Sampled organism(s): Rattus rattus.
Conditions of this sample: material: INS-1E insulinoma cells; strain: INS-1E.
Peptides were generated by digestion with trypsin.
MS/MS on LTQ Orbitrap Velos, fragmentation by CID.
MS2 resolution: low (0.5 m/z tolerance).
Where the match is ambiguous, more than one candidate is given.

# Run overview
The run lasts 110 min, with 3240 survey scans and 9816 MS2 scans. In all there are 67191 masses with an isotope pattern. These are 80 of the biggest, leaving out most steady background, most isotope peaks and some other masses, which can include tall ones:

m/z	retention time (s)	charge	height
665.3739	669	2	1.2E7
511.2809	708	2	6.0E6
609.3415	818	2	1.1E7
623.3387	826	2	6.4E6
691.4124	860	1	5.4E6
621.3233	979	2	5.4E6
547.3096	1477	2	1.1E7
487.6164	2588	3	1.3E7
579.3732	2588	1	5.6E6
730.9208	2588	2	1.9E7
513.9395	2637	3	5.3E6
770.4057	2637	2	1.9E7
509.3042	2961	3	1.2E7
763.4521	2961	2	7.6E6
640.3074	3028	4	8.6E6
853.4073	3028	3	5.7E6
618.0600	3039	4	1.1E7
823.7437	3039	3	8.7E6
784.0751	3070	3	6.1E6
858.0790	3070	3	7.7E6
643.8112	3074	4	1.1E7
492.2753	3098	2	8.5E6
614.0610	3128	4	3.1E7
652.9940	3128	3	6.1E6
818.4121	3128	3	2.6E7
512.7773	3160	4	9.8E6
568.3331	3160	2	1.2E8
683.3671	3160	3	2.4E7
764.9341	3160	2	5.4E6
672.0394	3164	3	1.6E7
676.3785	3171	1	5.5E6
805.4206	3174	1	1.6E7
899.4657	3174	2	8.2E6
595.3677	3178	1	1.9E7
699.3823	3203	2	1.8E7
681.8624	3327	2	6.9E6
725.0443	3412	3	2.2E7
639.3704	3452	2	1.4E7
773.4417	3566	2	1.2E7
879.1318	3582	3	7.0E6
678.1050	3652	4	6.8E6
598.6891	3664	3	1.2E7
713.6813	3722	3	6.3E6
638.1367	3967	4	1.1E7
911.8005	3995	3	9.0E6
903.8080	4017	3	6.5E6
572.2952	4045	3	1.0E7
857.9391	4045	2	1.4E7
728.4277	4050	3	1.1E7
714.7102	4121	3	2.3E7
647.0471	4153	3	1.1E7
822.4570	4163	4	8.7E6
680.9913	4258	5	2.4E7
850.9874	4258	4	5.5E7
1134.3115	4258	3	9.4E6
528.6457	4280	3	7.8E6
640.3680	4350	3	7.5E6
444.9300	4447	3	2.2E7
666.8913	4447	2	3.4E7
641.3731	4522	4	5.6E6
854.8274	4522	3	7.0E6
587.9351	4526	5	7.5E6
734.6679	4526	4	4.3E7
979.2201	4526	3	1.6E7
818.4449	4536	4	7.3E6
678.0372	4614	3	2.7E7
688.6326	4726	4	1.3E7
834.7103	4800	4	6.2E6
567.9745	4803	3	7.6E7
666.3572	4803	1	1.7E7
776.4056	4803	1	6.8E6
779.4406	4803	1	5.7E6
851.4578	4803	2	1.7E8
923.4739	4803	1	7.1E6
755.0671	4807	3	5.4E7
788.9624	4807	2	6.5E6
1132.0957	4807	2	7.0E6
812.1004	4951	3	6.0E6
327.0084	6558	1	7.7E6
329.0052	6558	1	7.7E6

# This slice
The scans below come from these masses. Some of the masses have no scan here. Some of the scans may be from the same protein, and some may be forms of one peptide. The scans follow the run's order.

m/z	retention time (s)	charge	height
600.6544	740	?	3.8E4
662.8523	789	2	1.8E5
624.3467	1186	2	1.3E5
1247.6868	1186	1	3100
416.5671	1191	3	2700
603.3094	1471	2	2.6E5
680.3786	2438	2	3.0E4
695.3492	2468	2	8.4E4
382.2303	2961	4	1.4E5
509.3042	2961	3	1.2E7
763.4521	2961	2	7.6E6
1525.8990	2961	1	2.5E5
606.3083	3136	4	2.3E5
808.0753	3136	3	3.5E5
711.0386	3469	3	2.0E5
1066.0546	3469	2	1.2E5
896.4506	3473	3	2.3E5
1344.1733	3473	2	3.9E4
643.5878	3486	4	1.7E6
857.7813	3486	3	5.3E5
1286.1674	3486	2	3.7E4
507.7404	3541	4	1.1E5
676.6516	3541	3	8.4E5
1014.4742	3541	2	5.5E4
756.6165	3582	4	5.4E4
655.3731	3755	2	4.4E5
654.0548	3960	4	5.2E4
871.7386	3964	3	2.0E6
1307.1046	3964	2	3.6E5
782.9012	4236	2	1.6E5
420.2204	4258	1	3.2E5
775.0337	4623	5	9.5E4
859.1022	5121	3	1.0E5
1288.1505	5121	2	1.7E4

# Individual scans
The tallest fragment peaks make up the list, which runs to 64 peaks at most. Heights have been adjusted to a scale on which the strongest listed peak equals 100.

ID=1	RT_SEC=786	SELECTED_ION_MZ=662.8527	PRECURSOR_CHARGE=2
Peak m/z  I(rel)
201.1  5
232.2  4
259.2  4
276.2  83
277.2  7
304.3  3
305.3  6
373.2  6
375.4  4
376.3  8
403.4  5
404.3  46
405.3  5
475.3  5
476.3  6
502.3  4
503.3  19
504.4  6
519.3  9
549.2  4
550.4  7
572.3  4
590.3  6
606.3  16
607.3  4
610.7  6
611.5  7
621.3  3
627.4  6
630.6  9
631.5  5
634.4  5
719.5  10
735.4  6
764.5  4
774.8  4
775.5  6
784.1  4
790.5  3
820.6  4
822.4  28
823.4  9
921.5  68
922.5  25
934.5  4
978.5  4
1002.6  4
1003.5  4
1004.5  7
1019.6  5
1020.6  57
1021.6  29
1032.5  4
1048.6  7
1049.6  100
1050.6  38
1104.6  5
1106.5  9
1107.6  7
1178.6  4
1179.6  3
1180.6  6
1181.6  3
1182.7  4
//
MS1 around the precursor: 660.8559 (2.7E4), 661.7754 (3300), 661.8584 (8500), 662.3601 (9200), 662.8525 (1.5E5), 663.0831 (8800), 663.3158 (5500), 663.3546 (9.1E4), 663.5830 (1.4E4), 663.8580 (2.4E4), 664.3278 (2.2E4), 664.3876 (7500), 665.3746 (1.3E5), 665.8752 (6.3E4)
Peptide call: [iTRAQ8plex]-VVSETNDTR, near certain
Peak assignments: 259.2 y2-NH3, 276.2 y2, 373.2 y3-H2O, 376.3 a1, 404.3 b1, 405.3 b1 13C, 475.3 a2, 503.3 b2, 504.4 b2 13C, 572.3 b3-H2O, 590.3 b3, 606.3 y5, 607.3 y5 13C, 719.5 b4, 735.4 y6, 820.6 b5, 822.4 y7, 823.4 y7 13C, 921.5 y8, 922.5 y8 13C, 934.5 b6, 1032.5 b7-NH3, 1049.6 b7, 1050.6 b7 13C

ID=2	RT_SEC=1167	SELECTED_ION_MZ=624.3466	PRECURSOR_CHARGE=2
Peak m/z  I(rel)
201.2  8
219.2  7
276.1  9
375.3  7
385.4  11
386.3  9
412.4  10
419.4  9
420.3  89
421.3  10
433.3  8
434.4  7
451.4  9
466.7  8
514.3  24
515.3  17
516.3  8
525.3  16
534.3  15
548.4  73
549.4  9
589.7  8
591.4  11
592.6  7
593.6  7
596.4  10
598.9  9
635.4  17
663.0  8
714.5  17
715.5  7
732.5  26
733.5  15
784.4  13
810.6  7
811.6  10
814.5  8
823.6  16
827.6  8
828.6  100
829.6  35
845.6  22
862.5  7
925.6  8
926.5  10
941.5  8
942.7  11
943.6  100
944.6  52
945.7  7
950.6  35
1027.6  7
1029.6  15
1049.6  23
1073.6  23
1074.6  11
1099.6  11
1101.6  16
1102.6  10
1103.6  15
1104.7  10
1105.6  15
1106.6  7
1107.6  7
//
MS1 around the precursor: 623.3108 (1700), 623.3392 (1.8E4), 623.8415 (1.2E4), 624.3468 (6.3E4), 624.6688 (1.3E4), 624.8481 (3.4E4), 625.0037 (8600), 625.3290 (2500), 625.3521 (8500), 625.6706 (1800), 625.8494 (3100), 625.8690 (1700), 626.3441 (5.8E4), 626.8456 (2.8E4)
Peptide call: [iTRAQ8plex]-DNTPLVER, near certain
Peak assignments: 420.3 b1, 421.3 b1 13C, 534.3 b2, 596.4 y5-NH3, 635.4 b3, 714.5 y6, 732.5 b4, 733.5 b4 13C, 810.6 y7-H2O, 828.6 y7, 829.6 y7 13C, 845.6 b5, 926.5 b6-H2O, 1073.6 b7, 1074.6 b7 13C

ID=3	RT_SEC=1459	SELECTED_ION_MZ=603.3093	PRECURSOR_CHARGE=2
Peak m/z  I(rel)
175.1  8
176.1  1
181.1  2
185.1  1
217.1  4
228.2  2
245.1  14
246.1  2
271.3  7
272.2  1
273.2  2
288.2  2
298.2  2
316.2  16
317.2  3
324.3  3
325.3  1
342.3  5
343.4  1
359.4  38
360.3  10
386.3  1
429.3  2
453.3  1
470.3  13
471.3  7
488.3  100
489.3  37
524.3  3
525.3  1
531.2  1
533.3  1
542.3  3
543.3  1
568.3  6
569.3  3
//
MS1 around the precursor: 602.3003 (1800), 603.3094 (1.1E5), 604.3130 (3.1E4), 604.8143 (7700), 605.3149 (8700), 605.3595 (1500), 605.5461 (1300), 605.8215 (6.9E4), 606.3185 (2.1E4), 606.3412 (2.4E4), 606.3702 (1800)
Peptide call: no reliable match

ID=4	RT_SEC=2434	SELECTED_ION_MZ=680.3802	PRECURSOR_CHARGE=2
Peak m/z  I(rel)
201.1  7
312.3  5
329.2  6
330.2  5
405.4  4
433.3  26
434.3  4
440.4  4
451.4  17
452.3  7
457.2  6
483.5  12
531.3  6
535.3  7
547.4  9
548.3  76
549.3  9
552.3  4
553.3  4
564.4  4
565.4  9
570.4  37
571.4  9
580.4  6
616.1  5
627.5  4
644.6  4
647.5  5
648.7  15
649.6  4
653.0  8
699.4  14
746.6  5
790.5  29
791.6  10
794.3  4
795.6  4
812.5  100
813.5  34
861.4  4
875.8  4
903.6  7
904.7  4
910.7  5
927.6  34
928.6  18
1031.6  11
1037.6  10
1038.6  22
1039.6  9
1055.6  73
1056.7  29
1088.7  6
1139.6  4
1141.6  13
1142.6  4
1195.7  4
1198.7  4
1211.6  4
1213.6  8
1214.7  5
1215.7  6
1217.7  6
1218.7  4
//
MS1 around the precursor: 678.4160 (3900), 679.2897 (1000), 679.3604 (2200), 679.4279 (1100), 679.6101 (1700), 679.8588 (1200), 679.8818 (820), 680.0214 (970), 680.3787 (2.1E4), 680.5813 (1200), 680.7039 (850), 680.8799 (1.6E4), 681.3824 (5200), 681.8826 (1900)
Peptide call: [iTRAQ8plex]-QDLEIQGPR, near certain
Peak assignments: 329.2 y3, 405.4 a1, 433.3 b1, 434.3 b1 13C, 457.2 y4, 531.3 b2-NH3, 548.3 b2, 549.3 b2 13C, 552.3 y5-H2O, 553.3 y5-NH3, 570.4 y5, 571.4 y5 13C, 699.4 y6, 790.5 b4, 791.6 b4 13C, 812.5 y7, 813.5 y7 13C, 903.6 b5, 904.7 b5 13C, 927.6 y8, 928.6 y8 13C, 1031.6 b6, 1088.7 b7

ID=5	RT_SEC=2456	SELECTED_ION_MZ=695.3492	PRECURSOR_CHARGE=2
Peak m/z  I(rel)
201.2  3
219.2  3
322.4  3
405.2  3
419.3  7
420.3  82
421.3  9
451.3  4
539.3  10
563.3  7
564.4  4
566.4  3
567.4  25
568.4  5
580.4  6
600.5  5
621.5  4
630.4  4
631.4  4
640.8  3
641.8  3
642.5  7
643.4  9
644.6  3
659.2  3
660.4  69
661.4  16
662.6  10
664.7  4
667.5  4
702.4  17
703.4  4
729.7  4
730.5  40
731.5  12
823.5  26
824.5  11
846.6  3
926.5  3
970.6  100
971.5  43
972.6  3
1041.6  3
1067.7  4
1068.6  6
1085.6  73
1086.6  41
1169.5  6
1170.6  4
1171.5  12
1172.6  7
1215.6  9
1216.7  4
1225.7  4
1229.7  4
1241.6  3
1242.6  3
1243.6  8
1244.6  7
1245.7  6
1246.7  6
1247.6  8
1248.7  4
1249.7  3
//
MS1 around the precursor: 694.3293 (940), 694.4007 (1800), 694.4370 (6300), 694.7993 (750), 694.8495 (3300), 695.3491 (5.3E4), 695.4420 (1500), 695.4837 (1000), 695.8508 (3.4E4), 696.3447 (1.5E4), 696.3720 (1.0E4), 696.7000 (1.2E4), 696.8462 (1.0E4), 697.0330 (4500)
Peptide call: [iTRAQ8plex]-DFYPGTTER, near certain
Peak assignments: 405.2 y3, 420.3 b1, 421.3 b1 13C, 539.3 a2, 563.3 y5, 567.4 b2, 568.4 b2 13C, 643.4 y6-NH3, 660.4 y6, 661.4 y6 13C, 702.4 a3, 730.5 b3, 731.5 b3 13C, 823.5 y7, 824.5 y7 13C, 970.6 y8, 971.5 y8 13C, 1068.6 b7-H2O, 1215.6 b8, 1216.7 b8 13C

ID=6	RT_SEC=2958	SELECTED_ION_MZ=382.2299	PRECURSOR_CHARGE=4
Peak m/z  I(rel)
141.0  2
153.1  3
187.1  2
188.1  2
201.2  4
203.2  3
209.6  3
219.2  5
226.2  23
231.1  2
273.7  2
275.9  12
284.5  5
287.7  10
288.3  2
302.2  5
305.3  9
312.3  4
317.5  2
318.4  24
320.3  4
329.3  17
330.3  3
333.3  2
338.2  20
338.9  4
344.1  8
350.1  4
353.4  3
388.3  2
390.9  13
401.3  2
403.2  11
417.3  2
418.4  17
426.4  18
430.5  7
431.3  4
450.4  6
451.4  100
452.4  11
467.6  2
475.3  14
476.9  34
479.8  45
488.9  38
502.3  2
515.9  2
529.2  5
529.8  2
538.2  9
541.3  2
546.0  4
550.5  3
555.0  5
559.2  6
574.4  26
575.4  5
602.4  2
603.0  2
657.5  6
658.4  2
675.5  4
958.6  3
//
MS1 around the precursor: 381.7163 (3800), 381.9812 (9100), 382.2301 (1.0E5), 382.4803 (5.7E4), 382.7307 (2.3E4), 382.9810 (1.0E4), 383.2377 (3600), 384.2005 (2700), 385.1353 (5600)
Peptide call: [iTRAQ8plex]-LGVTADDVK[iTRAQ8plex], near certain
Peak assignments: 226.2 y1^2, 275.9 y2^2, 287.7 b3^2, 329.3 b4-H2O^2, 338.2 b4^2, 390.9 y4^2, 418.4 b1, 426.4 y5^2, 451.4 y1, 452.4 y1 13C, 475.3 b2, 476.9 y6^2, 479.8 b7-H2O^2, 488.9 b7^2, 538.2 b8^2, 550.5 y2, 555.0 y8^2, 574.4 b3, 575.4 b3 13C, 657.5 b4-H2O, 658.4 b4-H2O 13C, 675.5 b4

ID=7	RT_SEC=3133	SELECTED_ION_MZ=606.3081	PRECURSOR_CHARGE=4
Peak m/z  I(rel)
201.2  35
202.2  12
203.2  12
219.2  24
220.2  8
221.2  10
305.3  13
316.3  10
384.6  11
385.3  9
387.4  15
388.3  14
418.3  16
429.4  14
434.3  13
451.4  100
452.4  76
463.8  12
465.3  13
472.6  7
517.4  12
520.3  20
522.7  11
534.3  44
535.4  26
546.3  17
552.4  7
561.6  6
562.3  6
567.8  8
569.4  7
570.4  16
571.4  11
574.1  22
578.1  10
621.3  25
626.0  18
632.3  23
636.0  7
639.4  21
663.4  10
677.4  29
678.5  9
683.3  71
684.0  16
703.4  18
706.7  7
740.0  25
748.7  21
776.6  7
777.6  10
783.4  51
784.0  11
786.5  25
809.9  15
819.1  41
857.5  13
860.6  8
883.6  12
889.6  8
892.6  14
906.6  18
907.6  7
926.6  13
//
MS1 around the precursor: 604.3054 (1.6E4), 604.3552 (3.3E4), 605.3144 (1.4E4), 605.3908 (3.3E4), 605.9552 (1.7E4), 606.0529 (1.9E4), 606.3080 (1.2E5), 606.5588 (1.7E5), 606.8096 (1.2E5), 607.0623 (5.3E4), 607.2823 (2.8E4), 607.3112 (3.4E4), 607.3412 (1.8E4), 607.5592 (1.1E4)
Peptide call: [iTRAQ8plex]-C[Carbamidomethyl]SSFASLDDK[iTRAQ8plex]ADVNER, near certain
Peak assignments: 418.3 y3, 465.3 b1, 517.4 y4, 534.3 b2-H2O, 552.4 b2, 621.3 b3-H2O, 626.0 y8^2, 632.3 y5, 639.4 b3, 683.3 y9^2, 703.4 y6, 740.0 y10^2, 783.4 y11^2, 786.5 b4, 819.1 y12^2, 857.5 b5, 860.6 b10^2, 892.6 y13^2

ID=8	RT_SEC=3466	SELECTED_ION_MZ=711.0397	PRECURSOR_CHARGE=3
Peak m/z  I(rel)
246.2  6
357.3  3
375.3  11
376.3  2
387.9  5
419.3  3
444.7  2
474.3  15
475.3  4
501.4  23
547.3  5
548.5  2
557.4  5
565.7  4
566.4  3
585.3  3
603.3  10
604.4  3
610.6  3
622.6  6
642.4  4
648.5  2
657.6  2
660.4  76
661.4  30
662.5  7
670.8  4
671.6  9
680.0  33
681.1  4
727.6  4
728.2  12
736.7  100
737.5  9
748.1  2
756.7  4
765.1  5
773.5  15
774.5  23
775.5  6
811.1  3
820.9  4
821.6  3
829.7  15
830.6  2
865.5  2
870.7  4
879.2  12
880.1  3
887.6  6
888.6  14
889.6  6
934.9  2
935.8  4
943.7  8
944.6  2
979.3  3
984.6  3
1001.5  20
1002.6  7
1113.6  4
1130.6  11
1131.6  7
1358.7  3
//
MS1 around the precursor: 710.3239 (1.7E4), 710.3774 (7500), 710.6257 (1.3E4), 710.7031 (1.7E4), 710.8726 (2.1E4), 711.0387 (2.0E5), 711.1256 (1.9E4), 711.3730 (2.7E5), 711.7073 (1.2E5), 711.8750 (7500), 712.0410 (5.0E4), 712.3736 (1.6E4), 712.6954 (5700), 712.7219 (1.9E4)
Peptide call: [iTRAQ8plex]-NQNINLENNLGEVEAR, near certain
Peak assignments: 246.2 y2, 357.3 y3-H2O, 375.3 y3, 376.3 y3 13C, 419.3 b1, 474.3 y4, 475.3 y4 13C, 501.4 y9^2, 547.3 b2, 548.5 b2 13C, 585.3 y5-H2O, 603.3 y5, 604.4 y5 13C, 642.4 y6-H2O, 660.4 y6, 680.0 b9^2, 736.7 b10^2, 765.1 b11^2, 773.5 y7, 774.5 b4, 775.5 b4 13C, 829.7 b12^2, 879.2 b13^2, 887.6 y8, 888.6 b5, 889.6 b5 13C, 943.7 b14^2, 1001.5 y9 or b6, 1130.6 y10 or b7, 1358.7 b9

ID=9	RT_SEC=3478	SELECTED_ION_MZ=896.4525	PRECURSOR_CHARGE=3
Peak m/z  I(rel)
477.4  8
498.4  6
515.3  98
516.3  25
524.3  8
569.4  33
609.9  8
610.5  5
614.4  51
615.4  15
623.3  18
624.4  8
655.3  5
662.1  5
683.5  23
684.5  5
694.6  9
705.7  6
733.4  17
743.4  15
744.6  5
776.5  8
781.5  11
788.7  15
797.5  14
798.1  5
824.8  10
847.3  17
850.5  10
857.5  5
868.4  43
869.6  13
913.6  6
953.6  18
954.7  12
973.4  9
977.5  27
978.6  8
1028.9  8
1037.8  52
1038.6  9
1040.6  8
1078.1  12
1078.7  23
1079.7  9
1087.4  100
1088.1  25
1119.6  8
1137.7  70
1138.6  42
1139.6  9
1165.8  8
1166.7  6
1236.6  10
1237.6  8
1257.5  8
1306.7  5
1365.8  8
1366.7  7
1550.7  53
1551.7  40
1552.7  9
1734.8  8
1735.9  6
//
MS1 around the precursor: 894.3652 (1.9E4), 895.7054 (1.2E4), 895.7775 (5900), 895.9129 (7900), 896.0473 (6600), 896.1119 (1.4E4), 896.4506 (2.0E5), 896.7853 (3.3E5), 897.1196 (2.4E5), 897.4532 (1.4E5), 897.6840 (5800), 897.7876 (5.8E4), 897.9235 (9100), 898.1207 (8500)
Peptide call: [iTRAQ8plex]-SSSGASSPLSAEGQPSPLEVPNER, near certain
Peak assignments: 477.4 y8^2, 498.4 y4-NH3, 515.3 y4, 516.3 y4 13C, 569.4 y10^2, 614.4 y5, 615.4 y5 13C, 623.3 b4, 624.4 b4 13C, 662.1 y12^2, 683.5 b12^2, 743.4 y6, 744.6 y6 13C, 781.5 b6, 824.8 b15^2, 850.5 b7-H2O, 868.4 b7, 869.6 b7 13C, 953.6 y8, 954.7 y8 13C, 973.4 b18^2, 1037.8 b19^2, 1040.6 y9, 1078.1 b20-H2O^2, 1087.4 b20^2, 1119.6 y10-H2O, 1137.7 y10, 1138.6 y10 13C, 1165.8 b10, 1166.7 b10 13C, 1236.6 b11, 1237.6 b11 13C, 1257.5 b23^2, 1365.8 b12, 1366.7 b12 13C, 1550.7 b14, 1551.7 b14 13C, 1734.8 b16, 1735.9 b16 13C

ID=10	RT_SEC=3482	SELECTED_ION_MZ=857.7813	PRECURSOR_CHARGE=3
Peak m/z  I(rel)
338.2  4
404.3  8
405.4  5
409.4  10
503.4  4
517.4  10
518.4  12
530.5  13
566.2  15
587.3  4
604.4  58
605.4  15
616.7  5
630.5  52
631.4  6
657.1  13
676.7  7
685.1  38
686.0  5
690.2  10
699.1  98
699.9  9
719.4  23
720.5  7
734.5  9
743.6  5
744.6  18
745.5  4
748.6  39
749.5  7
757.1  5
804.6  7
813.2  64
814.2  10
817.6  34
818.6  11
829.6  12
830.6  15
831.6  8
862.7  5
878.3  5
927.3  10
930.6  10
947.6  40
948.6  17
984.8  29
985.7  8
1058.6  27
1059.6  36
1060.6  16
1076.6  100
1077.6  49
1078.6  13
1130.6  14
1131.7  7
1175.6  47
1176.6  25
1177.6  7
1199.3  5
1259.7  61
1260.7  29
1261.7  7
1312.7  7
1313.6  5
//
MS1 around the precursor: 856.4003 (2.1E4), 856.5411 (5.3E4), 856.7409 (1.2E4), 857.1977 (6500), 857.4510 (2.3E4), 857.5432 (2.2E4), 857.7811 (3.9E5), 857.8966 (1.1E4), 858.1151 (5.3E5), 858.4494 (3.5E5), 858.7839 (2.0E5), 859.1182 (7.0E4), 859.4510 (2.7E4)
Peptide call: [iTRAQ8plex]-LRQDLEAEHVEVEDTTLNR, near certain
Peak assignments: 409.4 b4^2, 503.4 y4, 530.5 b6^2 or y9-NH3^2, 566.2 b7^2, 587.3 y5-NH3, 604.4 y5, 605.4 y5 13C, 630.5 b8^2, 657.1 y11^2, 699.1 b9^2, 719.4 y6, 720.5 y6 13C, 748.6 b10^2, 757.1 y13^2, 813.2 b11^2, 817.6 b4, 818.6 b4 13C, 862.7 b12^2, 927.3 b13^2, 930.6 b5, 947.6 y8, 948.6 y8 13C, 984.8 b14^2, 1058.6 y9-H2O, 1059.6 b6, 1060.6 b6 13C, 1076.6 y9, 1130.6 b7, 1131.7 b7 13C, 1175.6 y10, 1176.6 y10 13C, 1199.3 b18^2, 1259.7 b8, 1260.7 b8 13C, 1312.7 y11, 1313.6 y11 13C

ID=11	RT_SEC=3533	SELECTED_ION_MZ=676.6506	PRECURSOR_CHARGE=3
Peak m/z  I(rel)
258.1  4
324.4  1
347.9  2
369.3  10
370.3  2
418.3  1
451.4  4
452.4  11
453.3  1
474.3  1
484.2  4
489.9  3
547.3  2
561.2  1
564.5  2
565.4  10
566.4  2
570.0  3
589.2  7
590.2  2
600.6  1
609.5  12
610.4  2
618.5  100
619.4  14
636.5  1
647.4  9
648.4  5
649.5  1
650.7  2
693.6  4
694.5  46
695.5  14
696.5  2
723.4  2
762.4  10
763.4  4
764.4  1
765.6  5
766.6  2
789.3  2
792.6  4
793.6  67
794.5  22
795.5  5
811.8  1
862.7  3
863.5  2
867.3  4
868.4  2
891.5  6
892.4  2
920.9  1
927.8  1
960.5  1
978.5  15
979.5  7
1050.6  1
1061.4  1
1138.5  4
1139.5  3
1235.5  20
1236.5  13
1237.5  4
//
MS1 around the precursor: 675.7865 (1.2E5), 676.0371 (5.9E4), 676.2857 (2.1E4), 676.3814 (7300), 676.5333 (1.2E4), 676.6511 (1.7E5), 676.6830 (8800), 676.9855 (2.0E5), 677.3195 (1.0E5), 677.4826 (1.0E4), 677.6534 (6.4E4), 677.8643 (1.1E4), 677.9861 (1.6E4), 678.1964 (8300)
Peptide call: [iTRAQ8plex]-FIEVPC[Carbamidomethyl]SEDYDGHR, near certain
Peak assignments: 369.3 y3, 370.3 y3 13C, 452.4 b1, 453.3 b1 13C, 484.2 y4, 489.9 y8^2, 565.4 b2, 566.4 b2 13C, 609.5 y10-H2O^2, 618.5 y10^2, 647.4 y5, 648.4 y5 13C, 694.5 b3, 695.5 b3 13C, 762.4 y6, 763.4 y6 13C, 765.6 a4, 793.6 b4, 794.5 b4 13C, 862.7 a5, 891.5 y7, 892.4 y7 13C, 978.5 y8, 979.5 y8 13C, 1138.5 y9, 1139.5 y9 13C, 1235.5 y10, 1236.5 y10 13C

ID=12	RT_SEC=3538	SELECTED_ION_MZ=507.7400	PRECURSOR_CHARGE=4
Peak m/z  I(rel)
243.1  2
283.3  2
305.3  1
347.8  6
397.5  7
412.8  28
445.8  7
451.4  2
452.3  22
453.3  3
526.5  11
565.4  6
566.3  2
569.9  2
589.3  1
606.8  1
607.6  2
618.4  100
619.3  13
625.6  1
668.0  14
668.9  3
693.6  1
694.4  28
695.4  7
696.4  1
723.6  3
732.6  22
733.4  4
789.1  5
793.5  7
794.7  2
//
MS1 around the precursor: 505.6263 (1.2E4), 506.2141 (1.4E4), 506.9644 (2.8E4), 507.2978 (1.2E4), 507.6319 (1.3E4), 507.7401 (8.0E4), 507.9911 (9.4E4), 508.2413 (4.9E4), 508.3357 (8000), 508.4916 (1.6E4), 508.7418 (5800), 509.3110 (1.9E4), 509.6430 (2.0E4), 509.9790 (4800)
The same neutral mass as scan 11, in a different charge state and at about the same time. Recurring here: scan 11's b1, b2, b3, b4 and y10^2.
Peptide call: [iTRAQ8plex]-FIEVPC[Carbamidomethyl]SEDYDGHR, near certain
Peak assignments: 412.8 y10^3, 452.3 b1, 453.3 b1 13C, 526.5 y13^3, 565.4 b2, 566.3 b2 13C, 618.4 y10^2, 668.0 y11^2, 694.4 b3, 695.4 b3 13C, 723.6 y12-H2O^2, 732.6 y12^2, 789.1 y13^2, 793.5 b4, 794.7 b4 13C

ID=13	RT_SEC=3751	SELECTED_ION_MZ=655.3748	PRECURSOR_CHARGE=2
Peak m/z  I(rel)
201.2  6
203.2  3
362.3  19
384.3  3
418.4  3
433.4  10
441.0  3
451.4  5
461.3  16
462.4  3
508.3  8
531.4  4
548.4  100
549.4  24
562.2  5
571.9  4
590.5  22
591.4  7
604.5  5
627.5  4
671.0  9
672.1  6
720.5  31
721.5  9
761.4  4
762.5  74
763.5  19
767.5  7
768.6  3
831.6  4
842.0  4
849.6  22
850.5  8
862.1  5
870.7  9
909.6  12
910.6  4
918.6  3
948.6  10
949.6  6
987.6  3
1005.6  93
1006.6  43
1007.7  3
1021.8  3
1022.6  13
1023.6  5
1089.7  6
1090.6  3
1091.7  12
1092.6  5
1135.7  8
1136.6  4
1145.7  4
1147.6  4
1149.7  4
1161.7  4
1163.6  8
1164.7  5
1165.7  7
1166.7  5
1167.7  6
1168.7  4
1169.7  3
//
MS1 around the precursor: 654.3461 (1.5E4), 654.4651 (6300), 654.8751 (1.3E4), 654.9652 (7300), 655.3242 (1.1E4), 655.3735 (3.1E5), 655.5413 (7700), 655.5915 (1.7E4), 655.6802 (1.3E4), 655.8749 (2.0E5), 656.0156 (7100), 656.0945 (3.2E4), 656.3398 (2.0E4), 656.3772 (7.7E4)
Peptide call: [iTRAQ8plex]-GVEGDFLIR, near certain
Peak assignments: 362.3 b1, 384.3 y3-NH3, 433.4 a2, 461.3 b2, 462.4 b2 13C, 531.4 y4-NH3, 548.4 y4, 549.4 y4 13C, 590.5 b3, 591.4 b3 13C, 720.5 y6, 721.5 y6 13C, 762.5 b5, 763.5 b5 13C, 831.6 y7-H2O, 849.6 y7, 850.5 y7 13C, 909.6 b6, 910.6 b6 13C, 948.6 y8, 949.6 y8 13C, 1022.6 b7, 1023.6 b7 13C, 1135.7 b8, 1136.6 b8 13C

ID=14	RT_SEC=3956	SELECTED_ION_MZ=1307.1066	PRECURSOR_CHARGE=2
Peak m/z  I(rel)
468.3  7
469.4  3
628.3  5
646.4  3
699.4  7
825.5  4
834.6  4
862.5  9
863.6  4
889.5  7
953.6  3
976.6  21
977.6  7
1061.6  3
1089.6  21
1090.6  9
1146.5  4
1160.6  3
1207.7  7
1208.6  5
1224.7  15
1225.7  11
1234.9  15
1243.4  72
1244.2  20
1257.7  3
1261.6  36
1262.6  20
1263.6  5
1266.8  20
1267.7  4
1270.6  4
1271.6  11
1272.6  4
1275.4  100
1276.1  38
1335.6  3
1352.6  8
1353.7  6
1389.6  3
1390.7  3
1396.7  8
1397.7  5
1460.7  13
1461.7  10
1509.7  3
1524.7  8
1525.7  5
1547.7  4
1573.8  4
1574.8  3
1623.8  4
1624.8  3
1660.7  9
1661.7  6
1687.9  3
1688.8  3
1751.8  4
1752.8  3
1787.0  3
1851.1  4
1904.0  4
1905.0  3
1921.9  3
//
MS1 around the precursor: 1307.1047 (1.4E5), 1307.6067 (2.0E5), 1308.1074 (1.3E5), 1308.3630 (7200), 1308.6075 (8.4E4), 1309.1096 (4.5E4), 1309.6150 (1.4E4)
Peptide call: [iTRAQ8plex]-YC[Carbamidomethyl]AYNIGDQSAINELM[Oxidation]QM[Oxidation]R, near certain
Peak assignments: 468.3 b1, 469.4 b1 13C, 628.3 b2, 699.4 b3, 834.6 a4, 862.5 b4, 863.6 b4 13C, 953.6 y7, 976.6 b5, 977.6 b5 13C, 1061.6 a6, 1089.6 b6, 1090.6 b6 13C, 1146.5 b7, 1207.7 y10-NH3, 1208.6 y10-NH3 13C, 1224.7 y10, 1225.7 y10 13C, 1261.6 b8, 1262.6 b8 13C, 1335.6 y11-NH3, 1352.6 y11, 1353.7 y11 13C, 1389.6 b9, 1390.7 b9 13C, 1524.7 y13, 1525.7 y13 13C, 1547.7 b11, 1660.7 b12, 1661.7 b12 13C, 1751.8 y15, 1752.8 y15 13C, 1904.0 b14, 1905.0 b14 13C

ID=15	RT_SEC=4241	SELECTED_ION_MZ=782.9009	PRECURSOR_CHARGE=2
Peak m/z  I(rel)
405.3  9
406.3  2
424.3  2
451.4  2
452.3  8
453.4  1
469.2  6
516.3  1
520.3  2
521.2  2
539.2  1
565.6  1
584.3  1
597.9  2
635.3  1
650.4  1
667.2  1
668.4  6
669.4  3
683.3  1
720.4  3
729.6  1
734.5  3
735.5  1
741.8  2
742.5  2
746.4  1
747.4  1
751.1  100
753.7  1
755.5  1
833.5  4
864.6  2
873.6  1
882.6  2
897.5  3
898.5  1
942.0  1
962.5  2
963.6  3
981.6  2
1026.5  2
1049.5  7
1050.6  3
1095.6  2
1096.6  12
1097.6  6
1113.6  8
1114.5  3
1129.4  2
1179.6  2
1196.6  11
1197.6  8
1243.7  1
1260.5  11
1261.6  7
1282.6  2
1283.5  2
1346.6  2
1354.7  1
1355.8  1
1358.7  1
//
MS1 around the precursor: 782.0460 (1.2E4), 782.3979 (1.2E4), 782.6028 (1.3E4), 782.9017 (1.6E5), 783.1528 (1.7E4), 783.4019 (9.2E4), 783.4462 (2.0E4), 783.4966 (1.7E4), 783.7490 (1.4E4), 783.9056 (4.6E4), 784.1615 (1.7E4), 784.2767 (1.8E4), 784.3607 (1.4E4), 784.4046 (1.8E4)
Peptide call: [iTRAQ8plex]-FSELTVDM[Oxidation]FR, near certain
Peak assignments: 424.3 a1, 452.3 b1, 453.4 b1 13C, 469.2 y3, 668.4 b3, 669.4 b3 13C, 882.6 b5, 897.5 y7, 898.5 y7 13C, 963.6 b6-H2O, 1095.6 y9-H2O, 1096.6 b7, 1097.6 b7 13C, 1113.6 y9, 1114.5 y9 13C

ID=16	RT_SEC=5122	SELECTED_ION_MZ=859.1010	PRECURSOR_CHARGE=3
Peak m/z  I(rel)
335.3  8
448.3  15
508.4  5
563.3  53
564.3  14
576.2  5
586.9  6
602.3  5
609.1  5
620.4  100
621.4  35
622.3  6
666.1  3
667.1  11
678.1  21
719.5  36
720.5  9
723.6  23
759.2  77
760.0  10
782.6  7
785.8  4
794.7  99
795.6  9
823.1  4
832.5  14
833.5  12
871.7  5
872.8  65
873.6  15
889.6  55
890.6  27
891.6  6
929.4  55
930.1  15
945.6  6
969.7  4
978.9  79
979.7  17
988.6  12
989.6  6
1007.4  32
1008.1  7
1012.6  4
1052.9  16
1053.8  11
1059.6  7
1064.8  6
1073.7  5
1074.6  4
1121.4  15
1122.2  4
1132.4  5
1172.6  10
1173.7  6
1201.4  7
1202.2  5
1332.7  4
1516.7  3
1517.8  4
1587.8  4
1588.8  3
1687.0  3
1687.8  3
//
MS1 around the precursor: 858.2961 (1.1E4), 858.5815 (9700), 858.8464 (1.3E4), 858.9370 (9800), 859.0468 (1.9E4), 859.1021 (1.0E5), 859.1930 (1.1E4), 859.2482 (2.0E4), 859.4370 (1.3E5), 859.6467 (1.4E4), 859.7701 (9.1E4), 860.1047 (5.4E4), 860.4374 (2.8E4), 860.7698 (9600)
Peptide call: [iTRAQ8plex]-NYAEYQVC[Carbamidomethyl]LAAVGLVGDLC[Carbamidomethyl]R, near certain
Peak assignments: 335.3 y2, 448.3 y3, 563.3 y4, 564.3 y4 13C, 602.3 y5-H2O, 620.4 y5, 621.4 y5 13C, 667.1 b8^2, 719.5 y6, 720.5 y6 13C, 723.6 b9^2, 759.2 b10^2, 782.6 b4, 794.7 b11^2, 832.5 y7, 872.8 b13^2, 889.6 y8, 890.6 y8 13C, 929.4 b14^2, 945.6 b5, 969.7 b15-H2O^2, 978.9 b15^2, 988.6 y9, 989.6 y9 13C, 1007.4 b16^2, 1059.6 y10, 1064.8 b17^2, 1073.7 b6, 1074.6 b6 13C, 1121.4 b18^2, 1172.6 b7, 1173.7 b7 13C, 1201.4 b19^2, 1332.7 b8, 1516.7 b10, 1517.8 b10 13C, 1587.8 b11, 1588.8 b11 13C, 1687.0 b12, 1687.8 b12 13C

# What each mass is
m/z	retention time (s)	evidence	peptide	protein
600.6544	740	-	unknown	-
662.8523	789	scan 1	[iTRAQ8plex]-VVSETNDTR	Krt18 (or a close relative)
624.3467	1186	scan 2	[iTRAQ8plex]-DNTPLVER	Srp68
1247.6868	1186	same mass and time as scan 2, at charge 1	[iTRAQ8plex]-DNTPLVER	Srp68
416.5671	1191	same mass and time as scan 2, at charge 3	[iTRAQ8plex]-DNTPLVER	Srp68
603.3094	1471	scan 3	unknown	-
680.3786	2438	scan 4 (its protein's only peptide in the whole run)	[iTRAQ8plex]-QDLEIQGPR	Trappc8 (rests on one peptide)
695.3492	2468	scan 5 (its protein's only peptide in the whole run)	[iTRAQ8plex]-DFYPGTTER	Nova2 (rests on one peptide)
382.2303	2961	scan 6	[iTRAQ8plex]-LGVTADDVK[iTRAQ8plex]	Mdh1
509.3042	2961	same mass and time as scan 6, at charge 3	[iTRAQ8plex]-LGVTADDVK[iTRAQ8plex]	Mdh1
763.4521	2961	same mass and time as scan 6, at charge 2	[iTRAQ8plex]-LGVTADDVK[iTRAQ8plex]	Mdh1
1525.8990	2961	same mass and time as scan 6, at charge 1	[iTRAQ8plex]-LGVTADDVK[iTRAQ8plex]	Mdh1
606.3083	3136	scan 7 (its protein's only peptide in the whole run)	[iTRAQ8plex]-C[Carbamidomethyl]SSFASLDDK[iTRAQ8plex]ADVNER	Tut7 (rests on one peptide)
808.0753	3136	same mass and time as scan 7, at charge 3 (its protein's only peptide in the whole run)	[iTRAQ8plex]-C[Carbamidomethyl]SSFASLDDK[iTRAQ8plex]ADVNER	Tut7 (rests on one peptide)
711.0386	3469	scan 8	[iTRAQ8plex]-NQNINLENNLGEVEAR	Krt18 (or a close relative)
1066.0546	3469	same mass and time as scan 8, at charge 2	[iTRAQ8plex]-NQNINLENNLGEVEAR	Krt18 (or a close relative)
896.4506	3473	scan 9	[iTRAQ8plex]-SSSGASSPLSAEGQPSPLEVPNER	Kif1a
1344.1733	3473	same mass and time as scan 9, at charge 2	[iTRAQ8plex]-SSSGASSPLSAEGQPSPLEVPNER	Kif1a
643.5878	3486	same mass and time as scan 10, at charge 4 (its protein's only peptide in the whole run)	[iTRAQ8plex]-LRQDLEAEHVEVEDTTLNR	Bola2 (rests on one peptide)
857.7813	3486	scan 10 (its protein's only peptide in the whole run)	[iTRAQ8plex]-LRQDLEAEHVEVEDTTLNR	Bola2 (rests on one peptide)
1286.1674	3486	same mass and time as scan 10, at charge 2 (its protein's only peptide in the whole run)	[iTRAQ8plex]-LRQDLEAEHVEVEDTTLNR	Bola2 (rests on one peptide)
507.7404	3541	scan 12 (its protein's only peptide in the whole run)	[iTRAQ8plex]-FIEVPC[Carbamidomethyl]SEDYDGHR	Ogfod3 (rests on one peptide)
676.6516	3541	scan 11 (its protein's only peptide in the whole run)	[iTRAQ8plex]-FIEVPC[Carbamidomethyl]SEDYDGHR	Ogfod3 (rests on one peptide)
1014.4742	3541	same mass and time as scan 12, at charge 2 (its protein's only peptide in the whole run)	[iTRAQ8plex]-FIEVPC[Carbamidomethyl]SEDYDGHR	Ogfod3 (rests on one peptide)
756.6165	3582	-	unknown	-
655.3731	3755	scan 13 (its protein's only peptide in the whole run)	[iTRAQ8plex]-GVEGDFLIR	Nck2 (rests on one peptide)
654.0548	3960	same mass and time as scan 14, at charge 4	[iTRAQ8plex]-YC[Carbamidomethyl]AYNIGDQSAINELM[Oxidation]QM[Oxidation]R	Srp68
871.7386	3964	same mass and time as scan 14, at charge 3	[iTRAQ8plex]-YC[Carbamidomethyl]AYNIGDQSAINELM[Oxidation]QM[Oxidation]R	Srp68
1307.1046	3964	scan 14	[iTRAQ8plex]-YC[Carbamidomethyl]AYNIGDQSAINELM[Oxidation]QM[Oxidation]R	Srp68
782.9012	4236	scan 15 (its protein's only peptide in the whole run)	[iTRAQ8plex]-FSELTVDM[Oxidation]FR	Scai (rests on one peptide)
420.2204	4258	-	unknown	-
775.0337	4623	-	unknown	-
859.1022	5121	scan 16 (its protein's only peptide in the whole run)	[iTRAQ8plex]-NYAEYQVC[Carbamidomethyl]LAAVGLVGDLC[Carbamidomethyl]R	a variant or close relative of Kpnb1 (rests on one peptide)
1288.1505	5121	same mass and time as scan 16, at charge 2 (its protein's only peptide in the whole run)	[iTRAQ8plex]-NYAEYQVC[Carbamidomethyl]LAAVGLVGDLC[Carbamidomethyl]R	a variant or close relative of Kpnb1 (rests on one peptide)

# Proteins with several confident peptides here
- Scans 1 and 8: 2 peptides of Keratin, type I cytoskeletal 18 (Krt18, Q5BJY9, Rattus norvegicus). These scans cover residues 308-323 and 411-419 of its 423 residues.
- Scans 2 and 14: 2 peptides of Signal recognition particle subunit SRP68 (Srp68, A0A8I6G2B2, Rattus norvegicus). These scans cover residues 313-331 and 616-623 of its 693 residues.